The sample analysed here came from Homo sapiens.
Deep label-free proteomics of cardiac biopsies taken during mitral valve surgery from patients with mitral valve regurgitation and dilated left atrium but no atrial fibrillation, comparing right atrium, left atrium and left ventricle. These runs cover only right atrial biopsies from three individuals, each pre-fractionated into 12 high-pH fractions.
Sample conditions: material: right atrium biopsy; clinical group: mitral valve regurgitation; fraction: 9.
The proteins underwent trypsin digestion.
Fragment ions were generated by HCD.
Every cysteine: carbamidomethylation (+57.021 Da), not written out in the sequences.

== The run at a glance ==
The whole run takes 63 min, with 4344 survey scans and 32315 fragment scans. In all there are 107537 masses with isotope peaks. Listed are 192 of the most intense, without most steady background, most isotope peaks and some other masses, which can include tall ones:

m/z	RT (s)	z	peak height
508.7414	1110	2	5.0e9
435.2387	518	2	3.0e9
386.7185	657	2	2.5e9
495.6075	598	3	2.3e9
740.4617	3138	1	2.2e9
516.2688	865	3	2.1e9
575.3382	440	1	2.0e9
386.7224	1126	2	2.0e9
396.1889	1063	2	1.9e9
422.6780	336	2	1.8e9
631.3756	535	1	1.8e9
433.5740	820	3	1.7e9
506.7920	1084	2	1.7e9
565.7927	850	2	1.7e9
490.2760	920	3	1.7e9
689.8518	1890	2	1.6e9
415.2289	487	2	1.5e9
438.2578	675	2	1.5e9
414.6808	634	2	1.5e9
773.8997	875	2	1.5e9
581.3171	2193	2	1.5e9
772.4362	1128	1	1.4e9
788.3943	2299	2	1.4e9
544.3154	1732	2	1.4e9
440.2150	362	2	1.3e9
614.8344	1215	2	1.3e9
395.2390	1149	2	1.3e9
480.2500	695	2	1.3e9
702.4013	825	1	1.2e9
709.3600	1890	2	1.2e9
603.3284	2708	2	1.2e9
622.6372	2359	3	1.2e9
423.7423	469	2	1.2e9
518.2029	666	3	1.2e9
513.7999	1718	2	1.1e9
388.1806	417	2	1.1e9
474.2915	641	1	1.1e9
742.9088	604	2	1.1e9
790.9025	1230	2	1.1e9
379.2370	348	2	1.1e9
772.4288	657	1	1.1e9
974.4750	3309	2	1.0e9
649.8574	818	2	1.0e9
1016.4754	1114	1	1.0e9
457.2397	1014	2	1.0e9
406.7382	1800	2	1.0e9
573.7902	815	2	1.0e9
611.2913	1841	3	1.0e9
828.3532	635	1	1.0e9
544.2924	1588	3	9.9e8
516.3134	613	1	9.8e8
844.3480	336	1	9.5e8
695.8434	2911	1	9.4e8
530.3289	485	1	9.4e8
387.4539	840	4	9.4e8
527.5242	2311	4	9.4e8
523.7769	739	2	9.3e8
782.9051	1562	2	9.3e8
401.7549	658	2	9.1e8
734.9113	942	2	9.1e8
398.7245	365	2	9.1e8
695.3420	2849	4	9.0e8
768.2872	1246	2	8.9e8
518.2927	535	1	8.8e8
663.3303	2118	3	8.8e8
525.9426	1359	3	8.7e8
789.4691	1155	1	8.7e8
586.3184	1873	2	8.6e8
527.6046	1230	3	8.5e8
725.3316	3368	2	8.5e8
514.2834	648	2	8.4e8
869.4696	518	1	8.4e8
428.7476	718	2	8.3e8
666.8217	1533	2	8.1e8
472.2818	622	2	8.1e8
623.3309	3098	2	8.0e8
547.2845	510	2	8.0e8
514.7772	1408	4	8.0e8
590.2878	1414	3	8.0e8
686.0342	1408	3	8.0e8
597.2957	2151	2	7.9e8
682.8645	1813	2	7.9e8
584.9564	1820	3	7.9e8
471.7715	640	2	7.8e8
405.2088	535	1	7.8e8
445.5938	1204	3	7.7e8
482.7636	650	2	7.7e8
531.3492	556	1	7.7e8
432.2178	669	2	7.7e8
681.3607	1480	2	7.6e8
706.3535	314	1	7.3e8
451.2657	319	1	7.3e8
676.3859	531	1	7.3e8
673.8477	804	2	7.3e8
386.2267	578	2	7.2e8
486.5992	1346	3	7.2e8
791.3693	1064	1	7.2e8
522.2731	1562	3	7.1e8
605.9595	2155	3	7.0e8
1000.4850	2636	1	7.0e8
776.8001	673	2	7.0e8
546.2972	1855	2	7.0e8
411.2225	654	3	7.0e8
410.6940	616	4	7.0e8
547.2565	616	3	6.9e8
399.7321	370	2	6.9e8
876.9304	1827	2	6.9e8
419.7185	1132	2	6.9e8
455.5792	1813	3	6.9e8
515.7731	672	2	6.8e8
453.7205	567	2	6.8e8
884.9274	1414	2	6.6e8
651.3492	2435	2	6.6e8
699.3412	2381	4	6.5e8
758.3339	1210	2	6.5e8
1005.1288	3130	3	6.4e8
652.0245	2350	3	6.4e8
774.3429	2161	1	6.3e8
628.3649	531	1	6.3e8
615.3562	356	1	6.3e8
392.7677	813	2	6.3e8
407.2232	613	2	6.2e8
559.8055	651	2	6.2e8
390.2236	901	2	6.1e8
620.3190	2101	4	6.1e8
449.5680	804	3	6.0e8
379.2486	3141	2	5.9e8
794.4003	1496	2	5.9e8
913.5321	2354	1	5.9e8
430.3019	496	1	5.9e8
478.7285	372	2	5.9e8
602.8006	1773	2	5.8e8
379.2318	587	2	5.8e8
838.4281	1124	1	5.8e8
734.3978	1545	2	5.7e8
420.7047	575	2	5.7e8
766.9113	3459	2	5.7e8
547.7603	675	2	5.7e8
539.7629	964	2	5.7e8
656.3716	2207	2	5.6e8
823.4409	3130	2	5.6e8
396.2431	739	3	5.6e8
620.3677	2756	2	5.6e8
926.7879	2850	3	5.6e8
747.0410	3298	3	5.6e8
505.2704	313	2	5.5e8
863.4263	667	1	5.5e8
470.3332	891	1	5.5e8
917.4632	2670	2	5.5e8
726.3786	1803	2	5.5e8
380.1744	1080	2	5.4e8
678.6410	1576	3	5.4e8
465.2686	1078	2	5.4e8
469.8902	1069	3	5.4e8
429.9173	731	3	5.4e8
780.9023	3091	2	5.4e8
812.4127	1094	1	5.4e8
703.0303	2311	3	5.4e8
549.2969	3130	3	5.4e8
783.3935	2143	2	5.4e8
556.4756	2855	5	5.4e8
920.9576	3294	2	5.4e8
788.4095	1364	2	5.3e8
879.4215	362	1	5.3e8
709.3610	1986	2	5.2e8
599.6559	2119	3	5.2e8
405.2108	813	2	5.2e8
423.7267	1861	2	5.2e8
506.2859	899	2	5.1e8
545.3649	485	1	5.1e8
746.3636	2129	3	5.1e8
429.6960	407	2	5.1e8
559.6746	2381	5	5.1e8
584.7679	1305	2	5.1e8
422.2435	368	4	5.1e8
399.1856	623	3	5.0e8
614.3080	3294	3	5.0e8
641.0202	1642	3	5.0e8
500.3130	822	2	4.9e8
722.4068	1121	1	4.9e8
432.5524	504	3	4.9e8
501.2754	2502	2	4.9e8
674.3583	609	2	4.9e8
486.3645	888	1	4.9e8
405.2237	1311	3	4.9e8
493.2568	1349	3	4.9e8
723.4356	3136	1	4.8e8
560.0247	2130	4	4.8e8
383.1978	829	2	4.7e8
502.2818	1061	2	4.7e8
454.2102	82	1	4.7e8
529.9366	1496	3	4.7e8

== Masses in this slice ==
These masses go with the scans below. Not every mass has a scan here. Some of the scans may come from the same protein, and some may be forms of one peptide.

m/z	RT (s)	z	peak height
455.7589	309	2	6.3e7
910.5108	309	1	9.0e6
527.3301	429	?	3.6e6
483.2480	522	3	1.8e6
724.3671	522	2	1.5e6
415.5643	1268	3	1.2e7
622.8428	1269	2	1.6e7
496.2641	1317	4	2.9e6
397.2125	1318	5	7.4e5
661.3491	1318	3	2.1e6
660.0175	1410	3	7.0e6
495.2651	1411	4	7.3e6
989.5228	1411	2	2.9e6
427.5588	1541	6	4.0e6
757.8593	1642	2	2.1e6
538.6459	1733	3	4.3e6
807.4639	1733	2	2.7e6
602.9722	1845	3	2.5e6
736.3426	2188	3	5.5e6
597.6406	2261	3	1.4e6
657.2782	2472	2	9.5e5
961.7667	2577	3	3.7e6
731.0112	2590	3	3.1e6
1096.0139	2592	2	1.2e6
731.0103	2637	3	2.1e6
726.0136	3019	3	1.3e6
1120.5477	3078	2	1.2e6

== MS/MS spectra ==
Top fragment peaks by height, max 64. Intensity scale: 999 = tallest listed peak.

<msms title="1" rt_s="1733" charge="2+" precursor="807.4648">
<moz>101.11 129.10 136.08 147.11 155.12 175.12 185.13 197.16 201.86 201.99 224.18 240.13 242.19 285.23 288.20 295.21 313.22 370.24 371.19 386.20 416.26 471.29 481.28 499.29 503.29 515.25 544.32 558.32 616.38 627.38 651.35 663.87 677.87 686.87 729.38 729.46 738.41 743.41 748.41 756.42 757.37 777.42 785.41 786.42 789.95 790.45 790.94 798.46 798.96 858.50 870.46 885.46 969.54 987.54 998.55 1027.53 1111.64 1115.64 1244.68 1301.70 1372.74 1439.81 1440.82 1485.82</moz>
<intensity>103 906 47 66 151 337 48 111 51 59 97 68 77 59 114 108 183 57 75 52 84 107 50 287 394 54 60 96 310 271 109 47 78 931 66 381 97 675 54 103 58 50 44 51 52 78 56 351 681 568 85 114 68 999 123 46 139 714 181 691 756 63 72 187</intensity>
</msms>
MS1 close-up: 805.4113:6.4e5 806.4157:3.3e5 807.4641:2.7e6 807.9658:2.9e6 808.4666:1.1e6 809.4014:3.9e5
Peak assignments:
175.12,y1
288.20,y2
416.26,y3
503.29,y4
616.38,y5
729.46,y6
858.50,y7
987.54,y8
1115.64,y9
558.32,y9^2
1244.68,y10
1301.70,y11
651.35,y11^2
1372.74,y12
686.87,y12^2
1485.82,y13
743.41,y13^2
242.19,b2
313.22,b3
370.24,b4
499.29,b5
627.38,b6
756.42,b7
885.46,b8
998.55,b9
1111.64,b10
663.87,b12^2
1439.81,b13
969.54,y8-H2O
677.87,y12-H2O^2
224.18,b2-H2O
295.21,b3-H2O
481.28,b5-H2O
738.41,b7-H2O
101.11,a1
285.23,a3
471.29,a5
798.46,precursor-H2O^2
798.96,precursor-NH3^2
185.13,int(LA)
371.19,int(LAGE)
386.20,int(AGEK)
1440.82,b13 iso1
Possible identities: {"KLAGEKEELLSQIR": "99%"}
Protein: Leucine-rich repeat flightless-interacting protein 2 (LRRFIP2, Q9Y608)

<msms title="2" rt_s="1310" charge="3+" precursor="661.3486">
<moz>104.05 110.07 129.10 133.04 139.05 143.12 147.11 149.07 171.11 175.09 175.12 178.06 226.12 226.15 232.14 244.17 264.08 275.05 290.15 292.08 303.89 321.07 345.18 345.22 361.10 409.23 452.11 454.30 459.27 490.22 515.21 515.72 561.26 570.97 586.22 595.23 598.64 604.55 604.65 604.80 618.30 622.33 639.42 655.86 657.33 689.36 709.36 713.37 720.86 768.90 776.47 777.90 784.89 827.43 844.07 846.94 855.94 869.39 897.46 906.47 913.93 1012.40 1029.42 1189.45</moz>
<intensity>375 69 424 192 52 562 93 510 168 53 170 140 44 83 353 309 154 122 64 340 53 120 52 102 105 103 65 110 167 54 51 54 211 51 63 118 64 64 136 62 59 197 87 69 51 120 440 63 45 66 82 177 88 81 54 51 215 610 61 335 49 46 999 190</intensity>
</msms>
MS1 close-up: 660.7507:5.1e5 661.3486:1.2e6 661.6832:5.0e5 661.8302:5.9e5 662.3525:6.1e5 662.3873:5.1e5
Peak assignments:
147.11,y1
244.17,y2
454.30,y4
639.42,y6
776.47,y7
655.86,y11^2
713.37,y12^2
777.90,y13^2
827.43,y14^2
855.94,y15^2
570.97,y15^3
906.47,y16^2
604.65,y16^3
171.11,b2
129.10,y1-H2O
226.15,y2-H2O
768.90,y13-H2O^2
846.94,y15-H2O^2
897.46,y16-H2O^2
143.12,a2
110.07,imm H
Possible identities: {"GITGVEDKESW(kyn)HGKPLPK": "85%", "something unlisted": "15%"}
Protein: Transketolase (TKT, P29401)

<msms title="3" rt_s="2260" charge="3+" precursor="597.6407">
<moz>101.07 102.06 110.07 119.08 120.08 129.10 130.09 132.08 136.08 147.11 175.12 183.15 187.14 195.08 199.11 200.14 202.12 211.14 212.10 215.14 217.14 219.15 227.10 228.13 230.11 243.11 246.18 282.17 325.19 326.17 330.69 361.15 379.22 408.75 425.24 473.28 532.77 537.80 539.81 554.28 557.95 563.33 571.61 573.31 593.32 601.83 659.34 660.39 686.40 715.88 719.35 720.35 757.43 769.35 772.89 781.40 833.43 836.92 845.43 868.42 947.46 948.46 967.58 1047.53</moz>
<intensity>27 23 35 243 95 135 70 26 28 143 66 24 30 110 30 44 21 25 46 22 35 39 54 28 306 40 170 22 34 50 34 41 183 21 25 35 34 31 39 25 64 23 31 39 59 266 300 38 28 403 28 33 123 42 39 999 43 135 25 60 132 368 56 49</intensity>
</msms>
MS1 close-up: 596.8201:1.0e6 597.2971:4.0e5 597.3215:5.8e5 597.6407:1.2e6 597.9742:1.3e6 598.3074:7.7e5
Peak assignments:
175.12,y1
408.75,y7^2
473.28,y8^2
537.80,y9^2
601.83,y10^2
659.34,y11^2
715.88,y12^2
781.40,y13^2
845.43,y14^2
230.11,b2
361.15,b3
573.31,y5-NH3
686.40,y6-NH3
593.32,y10-NH3^2
772.89,y13-NH3^2
836.92,y14-NH3^2
212.10,b2-H2O
202.12,a2
101.07,imm Q
102.06,imm E
Possible identities: {"TQMLDQEELLASTRR": "99%"}
Protein: Kinesin-1 heavy chain (KIF5B, P33176)

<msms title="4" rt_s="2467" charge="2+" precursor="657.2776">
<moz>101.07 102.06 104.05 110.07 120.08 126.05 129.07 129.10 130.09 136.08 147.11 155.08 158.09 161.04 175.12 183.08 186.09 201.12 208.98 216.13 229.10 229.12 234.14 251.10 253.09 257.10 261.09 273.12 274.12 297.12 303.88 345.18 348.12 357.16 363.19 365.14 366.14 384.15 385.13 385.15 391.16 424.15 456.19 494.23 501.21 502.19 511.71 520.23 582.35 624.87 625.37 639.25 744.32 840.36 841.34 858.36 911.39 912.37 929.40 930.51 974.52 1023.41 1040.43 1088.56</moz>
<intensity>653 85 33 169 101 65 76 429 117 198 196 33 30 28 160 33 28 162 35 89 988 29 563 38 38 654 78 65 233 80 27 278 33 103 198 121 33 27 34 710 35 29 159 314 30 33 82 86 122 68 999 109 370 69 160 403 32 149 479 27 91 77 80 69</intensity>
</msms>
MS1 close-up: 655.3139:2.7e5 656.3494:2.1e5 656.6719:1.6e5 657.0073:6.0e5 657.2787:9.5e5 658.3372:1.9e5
Peak assignments:
147.11,y1
234.14,y2
363.19,y3
494.23,y4
744.32,y6
858.36,y7
929.40,y8
1040.43,y9
274.12,b2
385.15,b3
456.19,b4
129.10,y1-H2O
130.09,y1-NH3
216.13,y2-H2O
345.18,y3-H2O
840.36,y7-H2O
841.34,y7-NH3
911.39,y8-H2O
912.37,y8-NH3
1023.41,y9-NH3
511.71,y9-H2O^2
639.25,b6-H2O
357.16,a3
155.08,int(Q(-nh3)A-CO)
158.09,int(AN-CO)
183.08,int(Q(-nh3)A)
186.09,int(AN)
251.10,int(SY)
261.09,int(ME)
273.12,int(ANS)
297.12,int(Q(-nh3)AN)
348.12,int(MES)
365.14,int(NSY)
384.15,int(Q(-nh3)ANS)
424.15,int(YME)
102.06,imm E
104.05,imm M
136.08,imm Y
Possible identities: {"CLQ(-nh3)ANSYMESK": "75%", "something unlisted": "25%"}
Protein: Cx9C motif-containing protein 4 (CMC4, P56277), if the peptide is right

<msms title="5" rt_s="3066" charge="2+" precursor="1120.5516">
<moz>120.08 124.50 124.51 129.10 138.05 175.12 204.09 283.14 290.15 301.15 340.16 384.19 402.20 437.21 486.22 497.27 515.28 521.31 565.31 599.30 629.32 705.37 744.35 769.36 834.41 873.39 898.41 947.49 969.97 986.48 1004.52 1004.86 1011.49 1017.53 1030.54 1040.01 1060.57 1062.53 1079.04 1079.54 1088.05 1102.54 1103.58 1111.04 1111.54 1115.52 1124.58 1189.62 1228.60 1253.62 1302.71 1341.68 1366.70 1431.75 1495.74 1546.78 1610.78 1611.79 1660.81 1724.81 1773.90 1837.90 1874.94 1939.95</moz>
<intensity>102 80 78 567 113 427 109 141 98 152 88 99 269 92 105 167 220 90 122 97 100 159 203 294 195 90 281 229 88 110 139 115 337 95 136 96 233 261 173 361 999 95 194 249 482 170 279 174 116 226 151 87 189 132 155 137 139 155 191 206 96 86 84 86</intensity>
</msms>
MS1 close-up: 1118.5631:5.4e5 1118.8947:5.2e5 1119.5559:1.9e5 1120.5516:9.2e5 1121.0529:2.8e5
Peak assignments:
175.12,y1
290.15,y2
437.21,y3
565.31,y4
769.36,y6
898.41,y7
1011.49,y8
1124.58,y9
1253.62,y10
1366.70,y11
1495.74,y12
1610.78,y13
1724.81,y14
1837.90,y15
969.97,y16^2
1062.53,y18^2
301.15,b3
402.20,b4
515.28,b5
629.32,b6
744.35,b7
873.39,b8
986.48,b9
1115.52,b10
1228.60,b11
1341.68,b12
705.37,y6-CH4SO
834.41,y7-CH4SO
947.49,y8-CH4SO
1060.57,y9-CH4SO
1189.62,y10-CH4SO
1302.71,y11-CH4SO
1431.75,y12-CH4SO
1546.78,y13-CH4SO
1660.81,y14-CH4SO
1773.90,y15-CH4SO
1874.94,y16-CH4SO
1030.54,y18-CH4SO^2
283.14,b3-H2O
384.19,b4-H2O
497.27,b5-H2O
1088.05,precursor-CH4SO^2
1111.04,precursor-H2O^2
1111.54,precursor-NH3^2
120.08,imm F
1611.79,y13 iso1
Possible identities: {"DGKTLNDELEIIEGM(ox)KFDR as its M+1 isotope": "99%"}
Protein: 60 kDa heat shock protein, mitochondrial (HSPD1, P10809)

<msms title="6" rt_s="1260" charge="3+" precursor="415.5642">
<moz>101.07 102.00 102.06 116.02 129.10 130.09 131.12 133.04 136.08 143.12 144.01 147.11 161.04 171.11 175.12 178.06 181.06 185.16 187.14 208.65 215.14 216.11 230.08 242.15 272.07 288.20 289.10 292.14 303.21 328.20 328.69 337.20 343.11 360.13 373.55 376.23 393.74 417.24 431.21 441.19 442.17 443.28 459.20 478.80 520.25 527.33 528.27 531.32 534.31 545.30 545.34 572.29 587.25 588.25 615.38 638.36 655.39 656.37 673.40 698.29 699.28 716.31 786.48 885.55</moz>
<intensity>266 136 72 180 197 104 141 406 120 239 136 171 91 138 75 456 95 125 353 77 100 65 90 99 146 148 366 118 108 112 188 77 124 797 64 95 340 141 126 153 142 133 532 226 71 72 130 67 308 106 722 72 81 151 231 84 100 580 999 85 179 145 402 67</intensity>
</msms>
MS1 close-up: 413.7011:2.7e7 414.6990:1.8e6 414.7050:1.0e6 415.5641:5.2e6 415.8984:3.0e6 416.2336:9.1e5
Peak assignments:
147.11,y1
303.21,y2
208.65,y3^2
545.34,y4
673.40,y5
337.20,y5^2
786.48,y6
393.74,y6^2
885.55,y7
443.28,y7^2
478.80,y8^2
289.10,b2
360.13,b3
459.20,b4
572.29,b5
129.10,y1-H2O
130.09,y1-NH3
527.33,y4-H2O
655.39,y5-H2O
656.37,y5-NH3
328.20,y5-H2O^2
328.69,y5-NH3^2
534.31,y9-NH3^2
272.07,b2-NH3
343.11,b3-NH3
441.19,b4-H2O
442.17,b4-NH3
133.04,a1
431.21,a4
143.12,int(AV-CO)
171.11,int(AV)
242.15,int(IQ)
101.07,imm Q
102.06,imm E
Possible identities: {"CQAVIQELRK": "99%"}
Protein: Cx9C motif-containing protein 4 (CMC4, P56277)

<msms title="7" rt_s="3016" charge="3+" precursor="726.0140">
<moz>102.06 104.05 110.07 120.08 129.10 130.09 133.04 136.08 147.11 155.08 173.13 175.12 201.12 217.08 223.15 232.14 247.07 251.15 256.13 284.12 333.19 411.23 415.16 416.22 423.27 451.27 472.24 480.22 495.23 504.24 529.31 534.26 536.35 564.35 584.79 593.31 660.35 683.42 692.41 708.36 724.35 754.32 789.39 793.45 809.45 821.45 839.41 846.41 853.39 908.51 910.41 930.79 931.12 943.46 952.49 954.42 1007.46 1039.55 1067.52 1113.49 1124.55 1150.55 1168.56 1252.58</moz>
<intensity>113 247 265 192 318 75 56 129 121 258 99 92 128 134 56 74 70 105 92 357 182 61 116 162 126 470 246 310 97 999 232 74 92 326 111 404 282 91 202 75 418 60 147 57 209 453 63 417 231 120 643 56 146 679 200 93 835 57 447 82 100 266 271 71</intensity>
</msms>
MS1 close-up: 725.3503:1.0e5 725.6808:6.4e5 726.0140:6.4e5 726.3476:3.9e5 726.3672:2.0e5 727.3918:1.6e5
Peak assignments:
175.12,y1
232.14,y2
333.19,y3
480.22,y4
593.31,y5
724.35,y6
853.39,y7
910.41,y8
1007.46,y9
504.24,y9^2
201.12,b2
451.27,b4
564.35,b5
692.41,b6
821.45,b7
411.23,b7^2
952.49,b8
1067.52,b9
534.26,b9^2
1168.56,b10
584.79,b10^2
416.22,y4-CH4SO
529.31,y5-CH4SO
660.35,y6-CH4SO
789.39,y7-CH4SO
846.41,y8-CH4SO
943.46,y9-CH4SO
472.24,y9-CH4SO^2
495.23,y9-H2O^2
1150.55,b10-H2O
173.13,a2
423.27,a4
536.35,a5
793.45,a7
155.08,int(PG)
217.08,int(DT)
223.15,int(IH-CO)
247.07,int(MD)
251.15,int(IH)
256.13,int(TPG)
284.12,int(PGE)
415.16,int(PGEM)
102.06,imm E
104.05,imm M
110.07,imm H
Possible identities: {"ISIHIQEMDTPGEMLM(ox)TGR as its M+1 isotope": "99%"}
Protein: Myosin light chain kinase 3 (MYLK3, Q32MK0)

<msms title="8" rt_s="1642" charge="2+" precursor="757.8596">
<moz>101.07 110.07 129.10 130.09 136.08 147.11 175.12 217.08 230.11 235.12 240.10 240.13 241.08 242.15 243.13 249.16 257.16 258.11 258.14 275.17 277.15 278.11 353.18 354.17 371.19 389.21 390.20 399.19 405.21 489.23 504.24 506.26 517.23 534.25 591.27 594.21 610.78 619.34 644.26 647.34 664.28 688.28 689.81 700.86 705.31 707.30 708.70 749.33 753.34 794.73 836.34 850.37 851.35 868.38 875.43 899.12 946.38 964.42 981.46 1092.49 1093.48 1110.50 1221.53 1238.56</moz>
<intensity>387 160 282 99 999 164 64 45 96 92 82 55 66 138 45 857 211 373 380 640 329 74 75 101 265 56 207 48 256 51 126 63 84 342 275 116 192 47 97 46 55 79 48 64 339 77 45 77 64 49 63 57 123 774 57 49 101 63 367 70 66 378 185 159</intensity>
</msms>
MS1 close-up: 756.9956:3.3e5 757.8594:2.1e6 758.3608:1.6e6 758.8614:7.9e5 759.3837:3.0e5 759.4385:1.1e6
Peak assignments:
147.11,y1
275.17,y2
390.20,y3
504.24,y4
591.27,y5
705.31,y6
868.38,y7
981.46,y8
1110.50,y9
1238.56,y10
277.15,b2
405.21,b3
534.25,b4
647.34,b5
129.10,y1-H2O
130.09,y1-NH3
257.16,y2-H2O
258.14,y2-NH3
688.28,y6-NH3
850.37,y7-H2O
851.35,y7-NH3
1092.49,y9-H2O
1093.48,y9-NH3
1221.53,y10-NH3
610.78,y10-H2O^2
517.23,b4-NH3
249.16,a2
506.26,a4
619.34,a5
230.11,int(QE-CO)
240.10,int(QE-H2O)
242.15,int(LQ)
243.13,int(EI)
258.11,int(QE)
278.11,int(YN)
353.18,int(LQE-H2O)
371.19,int(LQE)
101.07,imm Q
136.08,imm Y
Possible identities: {"YLQEIYNSNN(deam)QK": "95%"}
Protein: Fibrinogen gamma chain (FGG, P02679)

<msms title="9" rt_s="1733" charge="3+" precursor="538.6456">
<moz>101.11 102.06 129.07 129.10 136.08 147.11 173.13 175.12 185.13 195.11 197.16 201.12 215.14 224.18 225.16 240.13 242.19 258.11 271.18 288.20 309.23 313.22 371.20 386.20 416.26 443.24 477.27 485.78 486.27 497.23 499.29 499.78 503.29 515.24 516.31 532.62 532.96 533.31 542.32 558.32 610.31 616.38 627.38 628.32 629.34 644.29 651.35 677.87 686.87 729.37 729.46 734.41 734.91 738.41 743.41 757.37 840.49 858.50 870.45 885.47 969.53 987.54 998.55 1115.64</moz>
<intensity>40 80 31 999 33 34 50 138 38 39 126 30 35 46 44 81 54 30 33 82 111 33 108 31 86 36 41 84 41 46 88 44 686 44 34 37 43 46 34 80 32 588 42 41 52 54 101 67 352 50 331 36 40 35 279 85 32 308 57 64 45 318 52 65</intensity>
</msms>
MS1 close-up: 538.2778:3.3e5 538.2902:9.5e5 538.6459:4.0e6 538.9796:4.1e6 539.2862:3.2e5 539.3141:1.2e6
The same neutral mass as scan 1, at another charge and at about the same time. Recurring here: scan 1's y6, y7, y8, y9, y9^2, y11^2, y12^2 and y13^2.
Peak assignments:
175.12,y1
288.20,y2
416.26,y3
503.29,y4
616.38,y5
729.46,y6
858.50,y7
987.54,y8
1115.64,y9
558.32,y9^2
651.35,y11^2
686.87,y12^2
743.41,y13^2
242.19,b2
313.22,b3
499.29,b5
627.38,b6
885.47,b8
443.24,b8^2
998.55,b9
499.78,b9^2
271.18,y2-NH3
840.49,y7-H2O
969.53,y8-H2O
677.87,y12-H2O^2
734.41,y13-H2O^2
734.91,y13-NH3^2
224.18,b2-H2O
225.16,b2-NH3
738.41,b7-H2O
101.11,a1
129.07,int(AG)
173.13,int(LS-CO)
185.13,int(LA)
201.12,int(LS)
258.11,int(AGE)
386.20,int(AGEK)
102.06,imm E
Possible identities: {"KLAGEKEELLSQIR": "99%"}
Protein: Leucine-rich repeat flightless-interacting protein 2 (LRRFIP2, Q9Y608)

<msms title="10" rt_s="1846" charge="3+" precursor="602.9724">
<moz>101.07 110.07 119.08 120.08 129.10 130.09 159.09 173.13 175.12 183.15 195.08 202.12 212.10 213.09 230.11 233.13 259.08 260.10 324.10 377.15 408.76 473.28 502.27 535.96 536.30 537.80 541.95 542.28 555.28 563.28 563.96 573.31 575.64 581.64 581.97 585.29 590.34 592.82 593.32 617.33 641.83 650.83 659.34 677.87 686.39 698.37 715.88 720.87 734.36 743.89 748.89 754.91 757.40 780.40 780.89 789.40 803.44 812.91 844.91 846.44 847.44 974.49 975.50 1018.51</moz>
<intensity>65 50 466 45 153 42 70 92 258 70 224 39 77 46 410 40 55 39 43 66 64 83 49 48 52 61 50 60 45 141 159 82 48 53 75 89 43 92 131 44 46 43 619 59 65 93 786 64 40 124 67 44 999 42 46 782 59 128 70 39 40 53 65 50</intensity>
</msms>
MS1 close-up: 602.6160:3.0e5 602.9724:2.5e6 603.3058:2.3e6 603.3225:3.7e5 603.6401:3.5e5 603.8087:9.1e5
Against scan 3, the neutral mass is about 16.00 Da heavier. Recurring here: that scan's b2, y1, y7^2, y8^2, y9^2, y11^2 and y12^2. Moved by the same mass, divided by the ion's charge: scan 3's b3 to 377.15, y13^2 to 789.40.
Peak assignments:
175.12,y1
590.34,y5
408.76,y7^2
473.28,y8^2
537.80,y9^2
659.34,y11^2
715.88,y12^2
789.40,y13^2
230.11,b2
377.15,b3
502.27,y4-NH3
573.31,y5-NH3
686.39,y6-NH3
592.82,y10-H2O^2
593.32,y10-NH3^2
650.83,y11-NH3^2
757.40,y13-CH4SO^2
780.40,y13-H2O^2
844.91,y14-NH3^2
212.10,b2-H2O
213.09,b2-NH3
202.12,a2
581.64,precursor-CH4SO^3
101.07,imm Q
581.97,precursor-CH4SO^3 iso1
780.89,y13-H2O^2 iso1
Possible identities: {"TQM(ox)LDQEELLASTRR": "99%"}
Protein: Kinesin-1 heavy chain (KIF5B, P33176)

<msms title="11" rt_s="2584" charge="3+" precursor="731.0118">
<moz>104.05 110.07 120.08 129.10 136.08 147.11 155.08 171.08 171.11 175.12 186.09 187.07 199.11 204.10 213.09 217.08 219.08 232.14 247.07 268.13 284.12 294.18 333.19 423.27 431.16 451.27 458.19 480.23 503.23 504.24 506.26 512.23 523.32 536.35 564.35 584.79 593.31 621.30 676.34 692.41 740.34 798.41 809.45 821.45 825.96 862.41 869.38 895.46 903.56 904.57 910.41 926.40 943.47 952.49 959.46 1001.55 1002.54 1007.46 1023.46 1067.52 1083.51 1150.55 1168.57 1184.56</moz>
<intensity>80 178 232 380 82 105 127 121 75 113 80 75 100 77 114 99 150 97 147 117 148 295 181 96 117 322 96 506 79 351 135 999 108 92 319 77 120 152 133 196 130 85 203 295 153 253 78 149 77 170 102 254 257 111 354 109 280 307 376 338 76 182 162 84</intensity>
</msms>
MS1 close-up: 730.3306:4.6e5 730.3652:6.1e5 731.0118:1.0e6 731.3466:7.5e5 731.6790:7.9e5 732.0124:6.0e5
Peak assignments:
175.12,y1
232.14,y2
333.19,y3
593.31,y5
740.34,y6
869.38,y7
926.40,y8
1023.46,y9
512.23,y9^2
451.27,b4
564.35,b5
692.41,b6
821.45,b7
952.49,b8
1067.52,b9
1168.57,b10
584.79,b10^2
676.34,y6-CH4SO
862.41,y8-CH4SO
959.46,y9-CH4SO
480.23,y9-CH4SO^2
503.23,y9-H2O^2
1150.55,b10-H2O
423.27,a4
536.35,a5
155.08,int(PG)
171.11,int(TP-CO)
187.07,int(GE)
199.11,int(TP)
217.08,int(DT)
219.08,int(MD-CO)
247.07,int(MD)
284.12,int(PGE)
431.16,int(PGEM(ox))
104.05,imm M
110.07,imm H
Possible identities: {"ISIHIQEMDTPGEM(ox)LM(ox)TGR": "99%"}
Protein: Myosin light chain kinase 3 (MYLK3, Q32MK0)

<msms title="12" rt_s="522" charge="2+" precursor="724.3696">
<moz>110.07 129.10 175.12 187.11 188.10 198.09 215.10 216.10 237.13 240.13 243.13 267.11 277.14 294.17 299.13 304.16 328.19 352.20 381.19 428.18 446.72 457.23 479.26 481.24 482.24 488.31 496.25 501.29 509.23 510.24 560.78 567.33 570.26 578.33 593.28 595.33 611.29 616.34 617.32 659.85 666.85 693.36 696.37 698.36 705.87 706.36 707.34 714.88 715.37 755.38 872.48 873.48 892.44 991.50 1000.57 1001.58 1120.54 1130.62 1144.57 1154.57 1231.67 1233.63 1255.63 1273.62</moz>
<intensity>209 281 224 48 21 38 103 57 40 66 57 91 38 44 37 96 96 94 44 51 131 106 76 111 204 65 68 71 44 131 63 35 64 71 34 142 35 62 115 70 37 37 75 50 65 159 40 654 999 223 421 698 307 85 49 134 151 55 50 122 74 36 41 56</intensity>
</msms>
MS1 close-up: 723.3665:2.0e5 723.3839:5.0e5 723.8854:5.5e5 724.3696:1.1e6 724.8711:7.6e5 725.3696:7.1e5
Peak assignments:
175.12,y1
304.16,y2
1154.57,y9
294.17,b2
1144.57,b9
1273.62,b10
277.14,b2-NH3
110.07,imm H
Possible identities: {"HRHLAQCLQER": "85%", "something unlisted": "15%"}
Protein: GH3 domain-containing protein (GHDC, Q8N2G8)

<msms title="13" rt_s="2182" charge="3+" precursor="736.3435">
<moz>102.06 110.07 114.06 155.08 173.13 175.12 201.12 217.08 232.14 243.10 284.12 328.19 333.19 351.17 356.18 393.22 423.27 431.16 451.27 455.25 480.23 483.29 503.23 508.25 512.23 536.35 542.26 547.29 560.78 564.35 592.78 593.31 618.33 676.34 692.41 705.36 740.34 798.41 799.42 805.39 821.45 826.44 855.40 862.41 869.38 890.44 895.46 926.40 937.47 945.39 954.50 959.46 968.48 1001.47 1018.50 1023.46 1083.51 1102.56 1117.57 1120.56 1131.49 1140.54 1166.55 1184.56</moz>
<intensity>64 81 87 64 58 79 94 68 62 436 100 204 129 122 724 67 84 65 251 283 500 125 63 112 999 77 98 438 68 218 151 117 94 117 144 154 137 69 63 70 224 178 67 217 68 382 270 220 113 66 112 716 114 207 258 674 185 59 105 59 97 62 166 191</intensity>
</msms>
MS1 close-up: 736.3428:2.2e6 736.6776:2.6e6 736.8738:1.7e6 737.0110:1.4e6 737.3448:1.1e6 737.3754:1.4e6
Against scan 11, the neutral mass is about 16.00 Da heavier. Recurring here: that scan's y1, y2, y3, y6, y7, y8, y9 and y9^2. Moved by the same mass, divided by the ion's charge: scan 11's b8 to 968.48, b9 to 1083.51, b10 to 1184.56, b10^2 to 592.78.
Peak assignments:
175.12,y1
232.14,y2
333.19,y3
740.34,y6
869.38,y7
926.40,y8
1023.46,y9
512.23,y9^2
201.12,b2
451.27,b4
564.35,b5
692.41,b6
821.45,b7
968.48,b8
1083.51,b9
542.26,b9^2
1184.56,b10
592.78,b10^2
503.23,y9-H2O^2
1120.56,b10-CH4SO
1166.55,b10-H2O
173.13,a2
423.27,a4
536.35,a5
284.12,int(PGE)
508.25,int(HIQE)
102.06,imm E
110.07,imm H
Possible identities: {"ISIHIQEM(ox)DTPGEMLM(diox)TGR": "50%", "ISIHIQEM(ox)DTPGEM(diox)LMTGR": "40%"}
Protein: Myosin light chain kinase 3 (MYLK3, Q32MK0)

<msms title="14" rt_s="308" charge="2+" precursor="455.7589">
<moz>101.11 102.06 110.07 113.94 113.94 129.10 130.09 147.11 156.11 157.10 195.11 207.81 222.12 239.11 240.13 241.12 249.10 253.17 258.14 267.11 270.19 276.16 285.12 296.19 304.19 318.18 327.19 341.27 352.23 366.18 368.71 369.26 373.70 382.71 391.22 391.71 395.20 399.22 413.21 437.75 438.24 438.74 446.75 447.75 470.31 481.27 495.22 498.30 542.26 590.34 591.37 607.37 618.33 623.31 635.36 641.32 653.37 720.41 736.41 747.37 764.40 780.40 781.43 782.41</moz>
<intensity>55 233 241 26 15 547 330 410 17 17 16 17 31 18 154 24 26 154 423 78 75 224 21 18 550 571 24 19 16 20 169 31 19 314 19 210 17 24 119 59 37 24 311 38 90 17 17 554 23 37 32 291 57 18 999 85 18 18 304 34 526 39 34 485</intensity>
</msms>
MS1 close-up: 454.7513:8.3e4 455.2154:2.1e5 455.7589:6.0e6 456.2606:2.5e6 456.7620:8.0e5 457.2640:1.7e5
Peak assignments:
147.11,y1
276.16,y2
413.21,y3
542.26,y4
641.32,y5
399.22,y6^2
270.19,b2
369.26,b3
498.30,b4
635.36,b5
318.18,b5^2
764.40,b6
382.71,b6^2
129.10,y1-H2O
130.09,y1-NH3
258.14,y2-H2O
395.20,y3-H2O
623.31,y5-H2O
780.40,y6-NH3
253.17,b2-NH3
352.23,b3-NH3
481.27,b4-NH3
618.33,b5-NH3
747.37,b6-NH3
373.70,b6-H2O^2
341.27,a3
470.31,a4
607.37,a5
736.41,a6
446.75,precursor-H2O^2
239.11,int(EH-CO)
249.10,int(EH-H2O)
267.11,int(EH)
366.18,int(VEH)
495.22,int(VEHE)
101.11,imm K
102.06,imm E
110.07,imm H
Possible identities: {"LRVEHEK": "99%"}
Protein: Kinesin-1 heavy chain (KIF5B, P33176)

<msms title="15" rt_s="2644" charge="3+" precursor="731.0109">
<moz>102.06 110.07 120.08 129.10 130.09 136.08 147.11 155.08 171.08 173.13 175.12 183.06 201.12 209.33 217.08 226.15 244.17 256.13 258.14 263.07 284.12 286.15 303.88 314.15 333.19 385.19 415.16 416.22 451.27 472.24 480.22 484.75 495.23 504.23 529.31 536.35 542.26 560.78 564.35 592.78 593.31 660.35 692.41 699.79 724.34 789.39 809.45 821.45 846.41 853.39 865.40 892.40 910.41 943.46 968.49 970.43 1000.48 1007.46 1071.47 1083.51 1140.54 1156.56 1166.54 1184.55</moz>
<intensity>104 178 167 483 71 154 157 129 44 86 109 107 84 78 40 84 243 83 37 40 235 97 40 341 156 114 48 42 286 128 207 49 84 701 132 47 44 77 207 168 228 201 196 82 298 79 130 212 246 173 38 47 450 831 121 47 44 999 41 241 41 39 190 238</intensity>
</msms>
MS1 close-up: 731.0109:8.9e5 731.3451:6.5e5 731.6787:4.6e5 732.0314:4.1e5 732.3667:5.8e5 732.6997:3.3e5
Same precursor as scan 11. A modification may sit on another residue here, which would move the fragments between the two sites. The peaks in common include scan 11's b4, b5, b6, b7, y1, y3 and y5.
Peak assignments:
175.12,y1
333.19,y3
480.22,y4
593.31,y5
724.34,y6
853.39,y7
910.41,y8
1007.46,y9
504.23,y9^2
201.12,b2
451.27,b4
564.35,b5
692.41,b6
821.45,b7
968.49,b8
484.75,b8^2
1083.51,b9
542.26,b9^2
1184.55,b10
592.78,b10^2
416.22,y4-CH4SO
529.31,y5-CH4SO
660.35,y6-CH4SO
789.39,y7-CH4SO
846.41,y8-CH4SO
892.40,y8-H2O
943.46,y9-CH4SO
472.24,y9-CH4SO^2
495.23,y9-H2O^2
1166.54,b10-H2O
173.13,a2
536.35,a5
1156.56,a10
155.08,int(PG)
217.08,int(DT)
256.13,int(TPG)
263.07,int(M(ox)D)
284.12,int(PGE)
415.16,int(PGEM)
102.06,imm E
110.07,imm H
Possible identities: {"ISIHIQEM(ox)DTPGEMLM(ox)TGR": "99%"}
Protein: Myosin light chain kinase 3 (MYLK3, Q32MK0)

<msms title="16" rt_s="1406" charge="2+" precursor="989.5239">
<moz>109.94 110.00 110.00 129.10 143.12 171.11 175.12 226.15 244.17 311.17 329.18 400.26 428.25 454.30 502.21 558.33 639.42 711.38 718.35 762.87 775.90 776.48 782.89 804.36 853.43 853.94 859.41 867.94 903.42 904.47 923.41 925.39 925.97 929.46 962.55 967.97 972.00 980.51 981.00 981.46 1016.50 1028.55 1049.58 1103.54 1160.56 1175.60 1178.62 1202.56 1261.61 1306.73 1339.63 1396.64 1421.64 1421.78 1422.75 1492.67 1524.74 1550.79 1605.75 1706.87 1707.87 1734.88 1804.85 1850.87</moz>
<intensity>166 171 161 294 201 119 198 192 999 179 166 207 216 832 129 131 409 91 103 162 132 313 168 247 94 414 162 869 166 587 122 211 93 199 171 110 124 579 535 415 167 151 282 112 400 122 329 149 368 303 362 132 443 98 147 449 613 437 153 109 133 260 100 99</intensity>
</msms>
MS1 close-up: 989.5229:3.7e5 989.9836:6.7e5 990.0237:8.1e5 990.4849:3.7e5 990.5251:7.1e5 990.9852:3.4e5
Relative to scan 2, this peptide measures about 3.99 Da lighter. Shared peaks include that scan's b2, y2, y4, y6 and y7. Shifted by that mass, divided by the ion's charge: scan 2's y12^2 to 711.38, y13^2 to 775.90, y15^2 to 853.94, y16^2 to 904.47.
Peak assignments:
244.17,y2
454.30,y4
639.42,y6
776.48,y7
962.55,y8
1049.58,y9
1178.62,y10
1306.73,y11
711.38,y12^2
1550.79,y13
775.90,y13^2
1706.87,y15
853.94,y15^2
904.47,y16^2
171.11,b2
329.18,b4
428.25,b5
929.46,b9
1016.50,b10
1202.56,b11
1339.63,b12
1396.64,b13
1524.74,b14
762.87,b14^2
1734.88,b16
867.94,b16^2
129.10,y1-H2O
226.15,y2-H2O
311.17,b4-H2O
143.12,a2
400.26,a5
980.51,precursor-H2O^2
981.00,precursor-NH3^2
502.21,int(EDKE)
1707.87,y15 iso1
Possible identities: {"GITGVEDKESWHGKPLPK": "99%"}
Protein: Transketolase (TKT, P29401)

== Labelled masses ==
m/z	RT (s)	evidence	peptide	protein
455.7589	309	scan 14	LRVEHEK	KIF5B
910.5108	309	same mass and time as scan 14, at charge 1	LRVEHEK	KIF5B
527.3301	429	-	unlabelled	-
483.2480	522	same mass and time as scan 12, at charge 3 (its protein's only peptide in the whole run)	HRHLAQCLQER	GHDC (rests on one peptide)
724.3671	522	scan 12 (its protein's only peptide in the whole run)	HRHLAQCLQER	GHDC (rests on one peptide)
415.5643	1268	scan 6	CQAVIQELRK	CMC4
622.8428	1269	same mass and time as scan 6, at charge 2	CQAVIQELRK	CMC4
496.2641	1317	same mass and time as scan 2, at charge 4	GITGVEDKESW(kyn)HGKPLPK	TKT
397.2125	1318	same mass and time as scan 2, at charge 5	GITGVEDKESW(kyn)HGKPLPK	TKT
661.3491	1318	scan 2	GITGVEDKESW(kyn)HGKPLPK	TKT
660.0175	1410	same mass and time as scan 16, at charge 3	GITGVEDKESWHGKPLPK	TKT
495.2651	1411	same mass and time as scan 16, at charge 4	GITGVEDKESWHGKPLPK	TKT
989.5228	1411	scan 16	GITGVEDKESWHGKPLPK	TKT
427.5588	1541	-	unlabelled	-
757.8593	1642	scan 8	YLQEIYNSNN(deam)QK	FGG
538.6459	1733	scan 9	KLAGEKEELLSQIR	LRRFIP2
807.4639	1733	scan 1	KLAGEKEELLSQIR	LRRFIP2
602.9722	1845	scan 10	TQM(ox)LDQEELLASTRR	KIF5B
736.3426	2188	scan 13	ISIHIQEM(ox)DTPGEMLM(diox)TGR (site uncertain)	MYLK3
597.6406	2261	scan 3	TQMLDQEELLASTRR	KIF5B
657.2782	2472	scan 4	CLQ(-nh3)ANSYMESK (uncertain)	CMC4, if the peptide is right
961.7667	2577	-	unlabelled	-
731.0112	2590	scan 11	ISIHIQEMDTPGEM(ox)LM(ox)TGR	MYLK3
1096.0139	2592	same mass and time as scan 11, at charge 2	ISIHIQEMDTPGEM(ox)LM(ox)TGR	MYLK3
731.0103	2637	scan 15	ISIHIQEM(ox)DTPGEMLM(ox)TGR	MYLK3
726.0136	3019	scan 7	ISIHIQEMDTPGEMLM(ox)TGR as its M+1 isotope	MYLK3
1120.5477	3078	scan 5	DGKTLNDELEIIEGM(ox)KFDR as its M+1 isotope	HSPD1

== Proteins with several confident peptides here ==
- Scans 3, 10 and 14: 2 peptides of Kinesin-1 heavy chain (KIF5B, P33176). These scans cover residues 451-465 and 747-753 of its 963 residues.